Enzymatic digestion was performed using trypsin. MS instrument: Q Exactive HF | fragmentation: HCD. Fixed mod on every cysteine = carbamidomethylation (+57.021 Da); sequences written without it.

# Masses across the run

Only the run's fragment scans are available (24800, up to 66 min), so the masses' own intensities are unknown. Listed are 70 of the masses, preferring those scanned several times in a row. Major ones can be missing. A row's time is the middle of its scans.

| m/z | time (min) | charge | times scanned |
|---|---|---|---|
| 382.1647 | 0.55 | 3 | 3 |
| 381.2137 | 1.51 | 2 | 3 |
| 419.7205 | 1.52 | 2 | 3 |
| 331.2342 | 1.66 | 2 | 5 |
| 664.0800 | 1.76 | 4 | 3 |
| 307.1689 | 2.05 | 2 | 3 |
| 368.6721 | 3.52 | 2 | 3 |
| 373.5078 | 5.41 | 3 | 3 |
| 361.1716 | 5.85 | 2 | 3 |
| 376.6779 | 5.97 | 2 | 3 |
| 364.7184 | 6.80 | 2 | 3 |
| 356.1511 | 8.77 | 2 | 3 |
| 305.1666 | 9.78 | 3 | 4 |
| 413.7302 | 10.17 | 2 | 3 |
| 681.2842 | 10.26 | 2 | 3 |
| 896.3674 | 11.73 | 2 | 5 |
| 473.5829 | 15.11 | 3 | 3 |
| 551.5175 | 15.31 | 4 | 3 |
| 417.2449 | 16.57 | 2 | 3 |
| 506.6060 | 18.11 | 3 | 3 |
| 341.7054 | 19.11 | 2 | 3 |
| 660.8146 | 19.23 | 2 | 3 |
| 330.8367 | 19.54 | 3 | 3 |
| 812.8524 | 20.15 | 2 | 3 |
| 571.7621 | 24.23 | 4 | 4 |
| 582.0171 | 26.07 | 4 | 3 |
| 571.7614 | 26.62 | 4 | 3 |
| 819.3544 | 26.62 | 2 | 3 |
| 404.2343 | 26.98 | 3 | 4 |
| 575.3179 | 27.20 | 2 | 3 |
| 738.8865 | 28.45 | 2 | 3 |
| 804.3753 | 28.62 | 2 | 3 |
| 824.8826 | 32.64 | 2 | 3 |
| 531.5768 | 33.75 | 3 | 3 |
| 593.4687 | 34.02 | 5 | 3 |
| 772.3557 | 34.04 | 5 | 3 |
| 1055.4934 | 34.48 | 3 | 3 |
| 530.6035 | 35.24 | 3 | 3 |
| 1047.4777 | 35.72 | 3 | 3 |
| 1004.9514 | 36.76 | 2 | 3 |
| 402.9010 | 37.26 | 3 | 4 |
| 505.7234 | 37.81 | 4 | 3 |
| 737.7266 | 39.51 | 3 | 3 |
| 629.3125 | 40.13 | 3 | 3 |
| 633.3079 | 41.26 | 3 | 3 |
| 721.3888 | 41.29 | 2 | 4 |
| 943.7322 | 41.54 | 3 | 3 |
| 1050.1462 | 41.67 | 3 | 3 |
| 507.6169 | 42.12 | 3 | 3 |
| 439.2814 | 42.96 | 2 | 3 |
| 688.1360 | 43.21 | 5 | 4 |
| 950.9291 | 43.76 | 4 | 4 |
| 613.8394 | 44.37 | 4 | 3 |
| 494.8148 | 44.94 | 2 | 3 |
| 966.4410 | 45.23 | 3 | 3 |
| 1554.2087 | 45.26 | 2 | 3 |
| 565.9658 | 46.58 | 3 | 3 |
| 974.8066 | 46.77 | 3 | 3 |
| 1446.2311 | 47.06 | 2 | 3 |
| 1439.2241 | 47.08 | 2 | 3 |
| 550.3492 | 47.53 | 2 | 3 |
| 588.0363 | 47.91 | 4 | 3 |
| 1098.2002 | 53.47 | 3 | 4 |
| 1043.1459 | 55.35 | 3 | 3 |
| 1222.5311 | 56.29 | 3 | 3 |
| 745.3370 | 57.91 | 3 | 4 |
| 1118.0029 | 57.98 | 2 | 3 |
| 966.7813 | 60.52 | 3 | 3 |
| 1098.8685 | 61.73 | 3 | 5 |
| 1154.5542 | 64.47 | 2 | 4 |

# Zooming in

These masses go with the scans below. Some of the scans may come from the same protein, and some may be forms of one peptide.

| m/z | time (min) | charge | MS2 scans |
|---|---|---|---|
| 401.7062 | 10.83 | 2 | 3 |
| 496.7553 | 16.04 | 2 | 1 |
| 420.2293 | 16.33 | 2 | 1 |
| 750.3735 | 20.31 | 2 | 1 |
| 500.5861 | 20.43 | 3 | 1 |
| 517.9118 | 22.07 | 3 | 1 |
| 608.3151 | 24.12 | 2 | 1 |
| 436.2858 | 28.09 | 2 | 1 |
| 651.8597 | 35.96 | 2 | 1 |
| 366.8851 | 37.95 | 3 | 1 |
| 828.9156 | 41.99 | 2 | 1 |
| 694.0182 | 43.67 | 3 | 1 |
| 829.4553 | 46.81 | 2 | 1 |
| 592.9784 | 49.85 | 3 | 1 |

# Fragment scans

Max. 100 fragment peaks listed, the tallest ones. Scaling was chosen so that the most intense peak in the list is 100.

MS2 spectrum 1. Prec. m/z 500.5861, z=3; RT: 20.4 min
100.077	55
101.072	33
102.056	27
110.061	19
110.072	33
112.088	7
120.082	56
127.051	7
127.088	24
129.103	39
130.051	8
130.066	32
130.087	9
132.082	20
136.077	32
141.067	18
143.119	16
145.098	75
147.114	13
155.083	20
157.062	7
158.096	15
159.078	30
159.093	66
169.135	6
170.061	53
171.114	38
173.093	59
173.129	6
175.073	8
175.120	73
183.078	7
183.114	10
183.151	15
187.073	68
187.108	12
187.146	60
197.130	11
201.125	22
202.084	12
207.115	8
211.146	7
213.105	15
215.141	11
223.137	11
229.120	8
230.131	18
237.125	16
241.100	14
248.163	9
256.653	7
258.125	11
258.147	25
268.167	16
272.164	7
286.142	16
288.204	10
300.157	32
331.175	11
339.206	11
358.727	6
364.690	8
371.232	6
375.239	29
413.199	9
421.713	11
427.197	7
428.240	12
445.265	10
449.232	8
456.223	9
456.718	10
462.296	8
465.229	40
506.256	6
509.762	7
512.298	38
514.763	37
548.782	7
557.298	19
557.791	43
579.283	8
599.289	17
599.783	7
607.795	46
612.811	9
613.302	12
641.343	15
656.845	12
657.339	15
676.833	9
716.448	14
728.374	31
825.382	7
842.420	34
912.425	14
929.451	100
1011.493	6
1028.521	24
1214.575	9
Sequence: ATLGEVSNSEHSLR - high
Explained peaks:
m/z 102.056: E immonium
m/z 110.072: H immonium
m/z 112.088: R-NH3 immonium
m/z 145.098: a2
m/z 155.083: b2-H2O
m/z 158.096: y1-NH3
m/z 173.093: b2
m/z 175.120: y1
m/z 256.653: y4++
m/z 268.167: b3-H2O
m/z 272.164: internal TLG
m/z 286.142: internal GEV
m/z 288.204: y2
m/z 300.157: internal LGE
m/z 364.690: y6++
m/z 375.239: y3
m/z 413.199: y7-NH3++
m/z 421.713: y7++
m/z 456.223: y8-H2O++
m/z 456.718: y8-NH3++
m/z 465.229: y8++
m/z 506.256: y9-NH3++
m/z 512.298: y4
m/z 514.763: y9++
m/z 579.283: y10++
m/z 599.289: y11-NH3++
m/z 607.795: y11++
m/z 641.343: y5
m/z 728.374: y6
m/z 842.420: y7
m/z 912.425: y8-NH3
m/z 929.451: y8
m/z 1011.493: y9-NH3
m/z 1028.521: y9
m/z 1214.575: y11

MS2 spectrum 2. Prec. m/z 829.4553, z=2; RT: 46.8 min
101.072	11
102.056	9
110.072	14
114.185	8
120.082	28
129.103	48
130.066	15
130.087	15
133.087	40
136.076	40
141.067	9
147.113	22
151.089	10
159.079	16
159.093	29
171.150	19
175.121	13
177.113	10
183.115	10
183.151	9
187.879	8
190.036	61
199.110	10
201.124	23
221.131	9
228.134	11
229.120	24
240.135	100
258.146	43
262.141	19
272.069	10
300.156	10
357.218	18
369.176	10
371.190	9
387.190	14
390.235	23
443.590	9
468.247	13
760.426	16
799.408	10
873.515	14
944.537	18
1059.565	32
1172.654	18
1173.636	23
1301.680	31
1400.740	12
Sequence: GTVVELDALADAIKDK - high
Explained peaks:
m/z 102.056: E immonium
m/z 129.103: y1-H2O
m/z 130.087: y1-NH3
m/z 141.067: b2-H2O
m/z 147.113: y1
m/z 159.079: b2
m/z 183.115: internal TV-H2O
m/z 201.124: internal TV
m/z 229.120: internal VE
m/z 240.135: b3-H2O
m/z 258.146: b3
m/z 262.141: y2
m/z 300.156: internal LDA
m/z 357.218: b4
m/z 390.235: y3
m/z 468.247: b5-H2O
m/z 760.426: y7
m/z 873.515: y8
m/z 944.537: y9
m/z 1059.565: y10
m/z 1172.654: y11
m/z 1301.680: y12
m/z 1400.740: y13

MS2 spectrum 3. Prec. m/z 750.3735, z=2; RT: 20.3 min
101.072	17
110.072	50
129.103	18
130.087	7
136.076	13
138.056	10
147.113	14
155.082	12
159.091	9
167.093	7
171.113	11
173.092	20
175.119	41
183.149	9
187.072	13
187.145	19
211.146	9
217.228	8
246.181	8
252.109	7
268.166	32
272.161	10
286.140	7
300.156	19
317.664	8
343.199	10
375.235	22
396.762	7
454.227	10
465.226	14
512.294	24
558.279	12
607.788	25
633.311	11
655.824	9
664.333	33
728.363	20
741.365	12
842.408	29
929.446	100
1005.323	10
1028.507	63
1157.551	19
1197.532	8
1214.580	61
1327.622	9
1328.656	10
Same neutral mass as scan 1, at another charge and at about the same time. Recurring here: that scan's y4, y6, y7, y8, y8++, y9, y11 and y11++.
Sequence: ATLGEVSNSEHSLR - high
Explained peaks:
m/z 110.072: H immonium
m/z 155.082: b2-H2O
m/z 171.113: internal LG
m/z 173.092: b2
m/z 175.119: y1
m/z 187.072: internal GE
m/z 268.166: b3-H2O
m/z 272.161: internal TLG
m/z 286.140: internal GEV
m/z 300.156: internal LGE
m/z 343.199: b4
m/z 375.235: y3
m/z 454.227: b5-H2O
m/z 465.226: y8++
m/z 512.294: y4
m/z 607.788: y11++
m/z 655.824: y12-NH3++
m/z 664.333: y12++
m/z 728.363: y6
m/z 741.365: precursor-H2O++
m/z 842.408: y7
m/z 929.446: y8
m/z 1028.507: y9
m/z 1157.551: y10
m/z 1214.580: y11

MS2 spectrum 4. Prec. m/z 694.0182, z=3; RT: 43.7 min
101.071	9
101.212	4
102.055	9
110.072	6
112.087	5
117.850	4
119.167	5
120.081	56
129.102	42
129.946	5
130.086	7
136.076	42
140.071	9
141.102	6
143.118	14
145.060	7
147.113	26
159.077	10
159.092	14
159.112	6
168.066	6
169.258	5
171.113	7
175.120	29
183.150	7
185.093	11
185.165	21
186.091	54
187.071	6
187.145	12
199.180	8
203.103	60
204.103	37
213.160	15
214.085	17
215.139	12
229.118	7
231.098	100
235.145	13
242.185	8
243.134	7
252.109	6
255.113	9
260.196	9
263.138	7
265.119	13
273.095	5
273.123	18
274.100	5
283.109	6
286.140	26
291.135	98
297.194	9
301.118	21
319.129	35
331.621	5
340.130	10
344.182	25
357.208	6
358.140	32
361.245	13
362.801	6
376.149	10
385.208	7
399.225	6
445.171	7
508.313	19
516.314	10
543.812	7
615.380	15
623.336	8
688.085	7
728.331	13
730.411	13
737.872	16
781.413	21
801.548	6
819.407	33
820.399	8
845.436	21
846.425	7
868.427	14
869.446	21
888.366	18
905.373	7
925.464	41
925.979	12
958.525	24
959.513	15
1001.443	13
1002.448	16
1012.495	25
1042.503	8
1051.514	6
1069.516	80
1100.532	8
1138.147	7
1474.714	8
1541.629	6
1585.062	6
Sequence: TEIVYSADDKLDDVILDR - high
Explained peaks:
m/z 102.055: E immonium
m/z 112.087: R-NH3 immonium
m/z 136.076: Y immonium
m/z 175.120: y1
m/z 203.103: a2
m/z 231.098: b2
m/z 273.123: y2-NH3
m/z 344.182: b3
m/z 516.314: y4
m/z 543.812: y9++
m/z 615.380: y5
m/z 730.411: y6
m/z 737.872: y13++
m/z 819.407: y14++
m/z 845.436: y7
m/z 958.525: y8

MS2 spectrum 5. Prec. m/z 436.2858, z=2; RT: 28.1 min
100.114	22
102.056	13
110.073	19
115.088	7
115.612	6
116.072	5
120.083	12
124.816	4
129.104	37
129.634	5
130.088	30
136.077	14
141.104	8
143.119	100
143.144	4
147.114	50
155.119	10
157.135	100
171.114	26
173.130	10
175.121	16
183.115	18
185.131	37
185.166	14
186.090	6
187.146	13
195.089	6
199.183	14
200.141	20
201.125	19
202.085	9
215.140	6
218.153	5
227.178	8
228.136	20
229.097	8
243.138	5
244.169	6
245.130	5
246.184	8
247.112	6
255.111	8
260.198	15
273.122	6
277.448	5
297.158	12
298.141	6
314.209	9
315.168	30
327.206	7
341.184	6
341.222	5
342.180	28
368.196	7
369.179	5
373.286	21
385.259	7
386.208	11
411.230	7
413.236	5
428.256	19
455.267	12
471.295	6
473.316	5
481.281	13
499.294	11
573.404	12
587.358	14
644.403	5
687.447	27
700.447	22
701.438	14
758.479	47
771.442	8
Sequence: IANSILIK - fairly high
Explained peaks:
m/z 129.104: y1-H2O
m/z 130.088: y1-NH3
m/z 147.114: y1
m/z 157.135: a2
m/z 185.131: b2
m/z 255.111: internal ANS-H2O
m/z 260.198: y2
m/z 273.122: internal ANS
m/z 297.158: internal NSI-H2O
m/z 314.209: internal SIL
m/z 315.168: internal NSI
m/z 368.196: b4-H2O
m/z 369.179: b4-NH3
m/z 373.286: y3
m/z 386.208: b4
m/z 428.256: internal NSIL
m/z 471.295: a5
m/z 481.281: b5-H2O
m/z 499.294: b5
m/z 573.404: y5
m/z 687.447: y6
m/z 758.479: y7

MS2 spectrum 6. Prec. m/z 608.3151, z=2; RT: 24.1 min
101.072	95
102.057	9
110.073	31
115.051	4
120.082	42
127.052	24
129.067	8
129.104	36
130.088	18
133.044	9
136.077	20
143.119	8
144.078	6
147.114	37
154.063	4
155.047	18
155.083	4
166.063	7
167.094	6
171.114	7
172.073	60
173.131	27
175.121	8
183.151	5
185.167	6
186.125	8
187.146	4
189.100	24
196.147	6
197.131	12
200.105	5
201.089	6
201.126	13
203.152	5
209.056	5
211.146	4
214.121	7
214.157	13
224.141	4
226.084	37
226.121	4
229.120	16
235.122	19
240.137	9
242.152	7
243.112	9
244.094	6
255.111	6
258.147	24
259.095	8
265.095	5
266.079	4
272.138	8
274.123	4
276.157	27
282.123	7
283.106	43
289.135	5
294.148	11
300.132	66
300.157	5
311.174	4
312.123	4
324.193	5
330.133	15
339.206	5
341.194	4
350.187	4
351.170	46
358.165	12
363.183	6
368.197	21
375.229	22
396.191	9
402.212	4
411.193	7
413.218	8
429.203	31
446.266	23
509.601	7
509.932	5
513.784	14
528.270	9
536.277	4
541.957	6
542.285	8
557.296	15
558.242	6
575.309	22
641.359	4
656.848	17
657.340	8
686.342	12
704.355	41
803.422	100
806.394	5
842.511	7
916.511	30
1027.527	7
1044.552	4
Sequence: GNQIVEEAVEK - high
Explained peaks:
m/z 101.072: Q immonium
m/z 102.057: E immonium
m/z 129.104: y1-H2O
m/z 130.088: y1-NH3
m/z 143.119: internal AV-CO
m/z 144.078: a2
m/z 147.114: y1
m/z 154.063: b2-H2O
m/z 155.047: b2-NH3
m/z 171.114: internal AV
m/z 172.073: b2
m/z 201.089: internal EA
m/z 201.126: internal VE-CO
m/z 214.157: internal QI-CO
m/z 229.120: internal VE
m/z 242.152: internal QI
m/z 243.112: internal NQ
m/z 258.147: y2-H2O
m/z 259.095: internal EE
m/z 272.138: a3
m/z 276.157: y2
m/z 282.123: b3-H2O
m/z 283.106: b3-NH3
m/z 300.132: b3
m/z 300.157: internal EAV
m/z 312.123: internal EEA-H2O
m/z 330.133: internal EEA
m/z 358.165: internal VEE
m/z 375.229: y3
m/z 396.191: b4-NH3
m/z 402.212: y7++
m/z 413.218: b4
m/z 429.203: internal VEEA
m/z 446.266: y4
m/z 513.784: y9-H2O++
m/z 557.296: y5-H2O
m/z 575.309: y5
m/z 686.342: y6-H2O
m/z 704.355: y6
m/z 803.422: y7
m/z 916.511: y8
m/z 1027.527: y9-NH3

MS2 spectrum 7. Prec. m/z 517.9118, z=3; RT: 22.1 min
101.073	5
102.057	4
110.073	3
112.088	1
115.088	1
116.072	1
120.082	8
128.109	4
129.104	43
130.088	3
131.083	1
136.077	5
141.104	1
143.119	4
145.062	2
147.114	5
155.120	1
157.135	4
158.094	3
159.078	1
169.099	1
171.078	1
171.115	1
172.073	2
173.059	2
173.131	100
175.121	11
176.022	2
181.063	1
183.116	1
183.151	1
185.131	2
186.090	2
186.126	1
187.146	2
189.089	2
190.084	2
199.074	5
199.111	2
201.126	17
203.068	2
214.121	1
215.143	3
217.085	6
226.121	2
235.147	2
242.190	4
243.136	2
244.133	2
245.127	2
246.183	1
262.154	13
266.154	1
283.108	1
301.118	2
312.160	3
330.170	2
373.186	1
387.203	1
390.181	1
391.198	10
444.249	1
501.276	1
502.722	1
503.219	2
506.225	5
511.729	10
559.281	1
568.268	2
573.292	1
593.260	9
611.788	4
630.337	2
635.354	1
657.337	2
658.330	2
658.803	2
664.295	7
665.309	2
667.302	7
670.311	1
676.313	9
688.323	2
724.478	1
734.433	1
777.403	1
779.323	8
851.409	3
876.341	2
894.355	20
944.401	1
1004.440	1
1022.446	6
Sequence: SLESLKDDASDESR - high
Explained peaks:
m/z 102.057: E immonium
m/z 112.088: R-NH3 immonium
m/z 131.083: internal AS-CO
m/z 158.094: y1-NH3
m/z 159.078: internal AS
m/z 173.131: a2
m/z 175.121: y1
m/z 183.116: b2-H2O
m/z 189.089: internal ES-CO
m/z 199.074: internal ES-H2O
m/z 201.126: b2
m/z 203.068: internal SD
m/z 215.143: internal LE-CO
m/z 217.085: internal ES
m/z 242.190: internal LK
m/z 243.136: internal LE
m/z 244.133: internal KD
m/z 245.127: y2-NH3
m/z 262.154: y2
m/z 312.160: b3-H2O
m/z 330.170: b3
m/z 373.186: y3-H2O
m/z 391.198: y3
m/z 444.249: internal SLKD
m/z 502.722: y9-H2O++
m/z 503.219: y9-NH3++
m/z 506.225: y4
m/z 511.729: y9++
m/z 568.268: y10++
m/z 593.260: y5
m/z 611.788: y11++
m/z 664.295: y6
m/z 667.302: y12-H2O++
m/z 676.313: y12++
m/z 779.323: y7
m/z 876.341: y8-H2O
m/z 894.355: y8
m/z 1004.440: y9-H2O
m/z 1022.446: y9

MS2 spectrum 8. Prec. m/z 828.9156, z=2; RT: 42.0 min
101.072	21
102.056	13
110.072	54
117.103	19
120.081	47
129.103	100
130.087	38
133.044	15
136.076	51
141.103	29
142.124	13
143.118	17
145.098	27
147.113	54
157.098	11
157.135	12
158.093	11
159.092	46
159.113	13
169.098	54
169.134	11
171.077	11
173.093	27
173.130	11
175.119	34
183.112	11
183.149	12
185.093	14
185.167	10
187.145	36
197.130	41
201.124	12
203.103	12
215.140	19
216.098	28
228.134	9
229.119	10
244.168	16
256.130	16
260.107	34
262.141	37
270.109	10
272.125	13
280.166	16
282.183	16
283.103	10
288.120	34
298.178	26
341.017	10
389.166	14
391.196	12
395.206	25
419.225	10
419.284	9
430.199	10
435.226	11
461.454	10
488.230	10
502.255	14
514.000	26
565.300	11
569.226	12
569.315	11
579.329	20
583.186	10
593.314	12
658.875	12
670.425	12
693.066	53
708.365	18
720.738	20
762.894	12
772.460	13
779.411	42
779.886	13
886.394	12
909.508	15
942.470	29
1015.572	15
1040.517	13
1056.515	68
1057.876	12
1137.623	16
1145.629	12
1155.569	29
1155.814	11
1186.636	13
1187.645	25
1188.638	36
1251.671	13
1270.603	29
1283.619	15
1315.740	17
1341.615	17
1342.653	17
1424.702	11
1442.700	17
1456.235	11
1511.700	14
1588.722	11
Sequence: LTTADVNYAEALGYR - high
Explained peaks:
m/z 102.056: E immonium
m/z 136.076: Y immonium
m/z 158.093: y1-NH3
m/z 175.119: y1
m/z 187.145: a2
m/z 197.130: b2-H2O
m/z 215.140: b2
m/z 270.109: internal TAD-H2O
m/z 272.125: internal AEA
m/z 288.120: internal TAD
m/z 298.178: b3-H2O
m/z 389.166: internal TTAD
m/z 395.206: y3
m/z 502.255: b5
m/z 579.329: y5
m/z 708.365: y6
m/z 779.411: y7
m/z 942.470: y8
m/z 1056.515: y9
m/z 1155.569: y10
m/z 1270.603: y11
m/z 1424.702: y13-H2O
m/z 1442.700: y13

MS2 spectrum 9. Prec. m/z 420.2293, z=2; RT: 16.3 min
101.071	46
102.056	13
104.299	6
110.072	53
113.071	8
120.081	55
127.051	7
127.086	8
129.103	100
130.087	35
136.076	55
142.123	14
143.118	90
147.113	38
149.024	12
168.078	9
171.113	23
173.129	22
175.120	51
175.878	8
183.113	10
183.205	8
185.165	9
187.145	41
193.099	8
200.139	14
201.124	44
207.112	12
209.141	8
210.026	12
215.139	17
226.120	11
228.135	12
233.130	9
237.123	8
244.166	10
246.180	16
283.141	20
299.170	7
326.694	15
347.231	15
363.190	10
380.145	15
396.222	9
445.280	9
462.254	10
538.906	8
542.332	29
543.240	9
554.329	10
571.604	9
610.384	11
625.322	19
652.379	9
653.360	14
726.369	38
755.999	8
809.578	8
Sequence: ITYDTVK - fairly high
Explained peaks:
m/z 129.103: y1-H2O
m/z 130.087: y1-NH3
m/z 136.076: Y immonium
m/z 147.113: y1
m/z 187.145: a2
m/z 215.139: b2
m/z 246.180: y2
m/z 347.231: y3
m/z 380.145: internal TYD
m/z 462.254: y4
m/z 625.322: y5
m/z 726.369: y6

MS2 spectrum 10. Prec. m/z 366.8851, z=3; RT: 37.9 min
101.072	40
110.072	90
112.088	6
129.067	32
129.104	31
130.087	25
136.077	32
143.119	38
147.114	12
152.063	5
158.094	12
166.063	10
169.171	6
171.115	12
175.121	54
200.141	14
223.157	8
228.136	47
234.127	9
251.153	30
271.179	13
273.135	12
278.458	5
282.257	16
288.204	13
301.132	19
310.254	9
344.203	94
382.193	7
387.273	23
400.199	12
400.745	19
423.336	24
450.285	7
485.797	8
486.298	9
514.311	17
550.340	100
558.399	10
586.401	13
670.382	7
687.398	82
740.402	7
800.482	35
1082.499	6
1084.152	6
Sequence: AGGILHYVLR - high
Explained peaks:
m/z 101.072: a2
m/z 110.072: H immonium
m/z 112.088: R-NH3 immonium
m/z 129.067: b2
m/z 136.077: Y immonium
m/z 143.119: internal GI-CO
m/z 158.094: a3
m/z 171.115: internal GI
m/z 175.121: y1
m/z 223.157: internal LH-CO
m/z 228.136: internal GGI
m/z 251.153: internal LH
m/z 271.179: y2-NH3
m/z 273.135: internal HY-CO
m/z 288.204: y2
m/z 301.132: internal HY
m/z 344.203: y5++
m/z 387.273: y3
m/z 400.199: internal HYV
m/z 400.745: y6++
m/z 485.797: y8++
m/z 486.298: y8++ 13C
m/z 514.311: y9++
m/z 550.340: y4
m/z 687.398: y5
m/z 800.482: y6

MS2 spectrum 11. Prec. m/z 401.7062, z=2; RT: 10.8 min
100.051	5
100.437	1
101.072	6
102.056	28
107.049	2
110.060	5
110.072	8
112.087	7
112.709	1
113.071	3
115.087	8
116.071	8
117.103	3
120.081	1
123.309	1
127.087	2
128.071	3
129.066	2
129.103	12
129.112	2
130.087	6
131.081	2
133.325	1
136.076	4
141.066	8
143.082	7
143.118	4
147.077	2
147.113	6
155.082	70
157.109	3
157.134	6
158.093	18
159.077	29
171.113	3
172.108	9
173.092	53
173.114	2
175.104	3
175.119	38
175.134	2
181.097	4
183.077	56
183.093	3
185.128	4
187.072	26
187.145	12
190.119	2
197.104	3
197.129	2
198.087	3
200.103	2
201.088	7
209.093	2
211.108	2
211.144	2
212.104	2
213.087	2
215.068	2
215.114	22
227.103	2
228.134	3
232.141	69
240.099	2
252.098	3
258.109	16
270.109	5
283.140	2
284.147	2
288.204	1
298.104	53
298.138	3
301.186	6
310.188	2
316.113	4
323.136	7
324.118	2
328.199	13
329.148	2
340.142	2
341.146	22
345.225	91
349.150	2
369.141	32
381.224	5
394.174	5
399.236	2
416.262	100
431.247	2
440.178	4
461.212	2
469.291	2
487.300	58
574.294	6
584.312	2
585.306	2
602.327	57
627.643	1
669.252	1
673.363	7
Sequence: EADAALGR - high
Explained peaks:
m/z 102.056: a1
m/z 112.087: R-NH3 immonium
m/z 115.087: internal AA-CO
m/z 143.082: internal AA
m/z 143.118: internal LG-CO
m/z 157.109: y1-H2O
m/z 157.134: internal AL-CO
m/z 158.093: y1-NH3
m/z 159.077: internal AD-CO
m/z 171.113: internal LG
m/z 173.092: a2
m/z 175.119: y1
m/z 183.077: b2-H2O
m/z 185.128: internal AL
m/z 187.072: internal AD
m/z 201.088: b2
m/z 215.114: y2-NH3
m/z 232.141: y2
m/z 258.109: internal ADA
m/z 298.104: b3-H2O
m/z 316.113: b3
m/z 328.199: y3-NH3
m/z 329.148: internal ADAA
m/z 345.225: y3
m/z 369.141: b4-H2O
m/z 399.236: y4-NH3
m/z 416.262: y4
m/z 440.178: b5-H2O
m/z 487.300: y5
m/z 584.312: y6-H2O
m/z 585.306: y6-NH3
m/z 602.327: y6
m/z 673.363: y7

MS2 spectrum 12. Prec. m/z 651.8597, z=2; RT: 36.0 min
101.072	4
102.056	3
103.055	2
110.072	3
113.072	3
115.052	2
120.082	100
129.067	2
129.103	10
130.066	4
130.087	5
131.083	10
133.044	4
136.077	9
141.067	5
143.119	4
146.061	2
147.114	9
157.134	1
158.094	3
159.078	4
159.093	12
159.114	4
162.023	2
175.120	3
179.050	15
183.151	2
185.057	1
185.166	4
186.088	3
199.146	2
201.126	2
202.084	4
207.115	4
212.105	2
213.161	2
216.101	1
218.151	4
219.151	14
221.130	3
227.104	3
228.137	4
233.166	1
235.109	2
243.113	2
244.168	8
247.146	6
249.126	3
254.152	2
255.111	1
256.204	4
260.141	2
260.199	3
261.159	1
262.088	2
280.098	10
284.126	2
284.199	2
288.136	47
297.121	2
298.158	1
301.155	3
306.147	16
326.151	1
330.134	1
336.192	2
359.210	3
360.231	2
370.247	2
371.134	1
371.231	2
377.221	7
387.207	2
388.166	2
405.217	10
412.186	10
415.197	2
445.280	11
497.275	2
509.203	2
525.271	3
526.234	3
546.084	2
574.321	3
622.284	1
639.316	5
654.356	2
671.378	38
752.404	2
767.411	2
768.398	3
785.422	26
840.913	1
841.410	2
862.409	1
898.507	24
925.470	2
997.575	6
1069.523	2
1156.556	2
Sequence: GTFVINPEGQIK - high
Explained peaks:
m/z 101.072: Q immonium
m/z 102.056: E immonium
m/z 120.082: F immonium
m/z 129.103: y1-H2O
m/z 130.087: y1-NH3
m/z 131.083: a2
m/z 141.067: b2-H2O
m/z 147.114: y1
m/z 158.094: internal GQ-CO
m/z 159.078: b2
m/z 185.166: internal VI-CO
m/z 186.088: internal GQ
m/z 212.105: internal NP
m/z 213.161: internal VI
m/z 219.151: internal FV-CO
m/z 221.130: internal TF-CO
m/z 227.104: internal PE
m/z 228.137: internal IN
m/z 247.146: internal FV
m/z 249.126: internal TF
m/z 260.199: y2
m/z 284.126: internal PEG
m/z 288.136: b3-H2O
m/z 306.147: b3
m/z 336.192: y6++
m/z 360.231: internal FVI
m/z 370.247: y3-H2O
m/z 371.231: y3-NH3
m/z 377.221: a4
m/z 387.207: b4-H2O
m/z 405.217: b4
m/z 412.186: internal PEGQ
m/z 445.280: y4
m/z 525.271: internal PEGQI
m/z 574.321: y5
m/z 654.356: y6-NH3
m/z 671.378: y6
m/z 767.411: y7-H2O
m/z 768.398: y7-NH3
m/z 785.422: y7
m/z 841.410: b8-NH3
m/z 898.507: y8
m/z 997.575: y9

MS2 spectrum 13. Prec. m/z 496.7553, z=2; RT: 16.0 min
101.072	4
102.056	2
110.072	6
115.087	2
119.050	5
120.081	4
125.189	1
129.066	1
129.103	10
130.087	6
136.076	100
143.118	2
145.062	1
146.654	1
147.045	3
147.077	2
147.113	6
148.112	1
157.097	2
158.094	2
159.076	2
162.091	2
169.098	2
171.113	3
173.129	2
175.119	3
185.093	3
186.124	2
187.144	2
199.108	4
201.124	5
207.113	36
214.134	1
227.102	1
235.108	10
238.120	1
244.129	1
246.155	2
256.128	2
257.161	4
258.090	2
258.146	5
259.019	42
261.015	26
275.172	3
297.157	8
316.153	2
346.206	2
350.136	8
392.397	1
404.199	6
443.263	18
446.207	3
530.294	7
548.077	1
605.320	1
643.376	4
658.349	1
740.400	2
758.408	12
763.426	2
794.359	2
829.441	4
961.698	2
Sequence: YADLSPAQK - high
Explained peaks:
m/z 101.072: Q immonium
m/z 129.103: y1-H2O
m/z 130.087: y1-NH3
m/z 136.076: Y immonium
m/z 147.113: y1
m/z 157.097: internal SP-CO
m/z 169.098: internal PA
m/z 173.129: internal LS-CO
m/z 185.093: internal SP
m/z 201.124: internal LS
m/z 207.113: a2
m/z 235.108: b2
m/z 238.120: internal SPA-H2O
m/z 256.128: internal SPA
m/z 257.161: y2-H2O
m/z 258.146: y2-NH3
m/z 275.172: y2
m/z 297.157: internal PAQ
m/z 316.153: internal DLS
m/z 346.206: y3
m/z 350.136: b3
m/z 443.263: y4
m/z 530.294: y5
m/z 643.376: y6
m/z 740.400: y7-H2O
m/z 758.408: y7
m/z 829.441: y8

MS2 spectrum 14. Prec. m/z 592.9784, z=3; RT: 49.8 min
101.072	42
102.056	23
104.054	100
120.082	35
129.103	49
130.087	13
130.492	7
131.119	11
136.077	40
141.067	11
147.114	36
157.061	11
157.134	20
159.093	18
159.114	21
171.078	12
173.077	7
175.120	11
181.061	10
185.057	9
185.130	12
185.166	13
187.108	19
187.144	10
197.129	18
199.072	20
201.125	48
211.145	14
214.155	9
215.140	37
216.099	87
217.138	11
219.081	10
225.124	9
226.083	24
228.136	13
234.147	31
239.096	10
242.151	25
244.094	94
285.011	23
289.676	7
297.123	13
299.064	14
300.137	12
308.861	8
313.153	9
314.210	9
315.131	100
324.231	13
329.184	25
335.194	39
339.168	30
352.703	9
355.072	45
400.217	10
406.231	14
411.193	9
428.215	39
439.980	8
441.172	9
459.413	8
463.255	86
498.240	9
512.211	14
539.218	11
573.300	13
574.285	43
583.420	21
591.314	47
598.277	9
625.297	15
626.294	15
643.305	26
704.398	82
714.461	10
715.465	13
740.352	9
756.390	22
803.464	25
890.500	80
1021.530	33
Sequence: NEAISQLMSVIQGATSK - high
Explained peaks:
m/z 101.072: Q immonium
m/z 102.056: E immonium
m/z 104.054: M immonium
m/z 129.103: y1-H2O
m/z 130.087: y1-NH3
m/z 147.114: y1
m/z 157.134: internal AI-CO
m/z 159.093: y3-H2O++
m/z 159.114: internal SV-CO
m/z 185.130: internal AI
m/z 187.108: internal SV
m/z 201.125: internal IS
m/z 214.155: internal QL-CO
m/z 216.099: a2
m/z 219.081: internal MS
m/z 226.083: b2-H2O
m/z 234.147: y2
m/z 242.151: internal QL
m/z 244.094: b2
m/z 297.123: b3-H2O
m/z 315.131: b3
m/z 329.184: internal ISQ
m/z 335.194: y3
m/z 352.703: y7++
m/z 406.231: y4
m/z 411.193: b4-NH3
m/z 428.215: b4
m/z 463.255: y5
m/z 573.300: y6-H2O
m/z 574.285: y6-NH3
m/z 591.314: y6
m/z 625.297: b6-H2O
m/z 643.305: b6
m/z 704.398: y7
m/z 756.390: b7
m/z 803.464: y8
m/z 890.500: y9
m/z 1021.530: y10

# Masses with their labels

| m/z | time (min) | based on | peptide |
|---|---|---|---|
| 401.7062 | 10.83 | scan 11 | EADAALGR |
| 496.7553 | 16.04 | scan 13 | YADLSPAQK |
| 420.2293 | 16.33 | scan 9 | ITYDTVK |
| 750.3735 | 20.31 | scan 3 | ATLGEVSNSEHSLR |
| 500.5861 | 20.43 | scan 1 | ATLGEVSNSEHSLR |
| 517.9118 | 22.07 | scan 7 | SLESLKDDASDESR |
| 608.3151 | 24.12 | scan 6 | GNQIVEEAVEK |
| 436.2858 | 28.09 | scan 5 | IANSILIK |
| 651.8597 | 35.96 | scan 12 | GTFVINPEGQIK |
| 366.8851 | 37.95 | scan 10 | AGGILHYVLR |
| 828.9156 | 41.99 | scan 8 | LTTADVNYAEALGYR |
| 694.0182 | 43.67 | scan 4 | TEIVYSADDKLDDVILDR |
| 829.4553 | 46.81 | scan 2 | GTVVELDALADAIKDK |
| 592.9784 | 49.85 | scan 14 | NEAISQLMSVIQGATSK |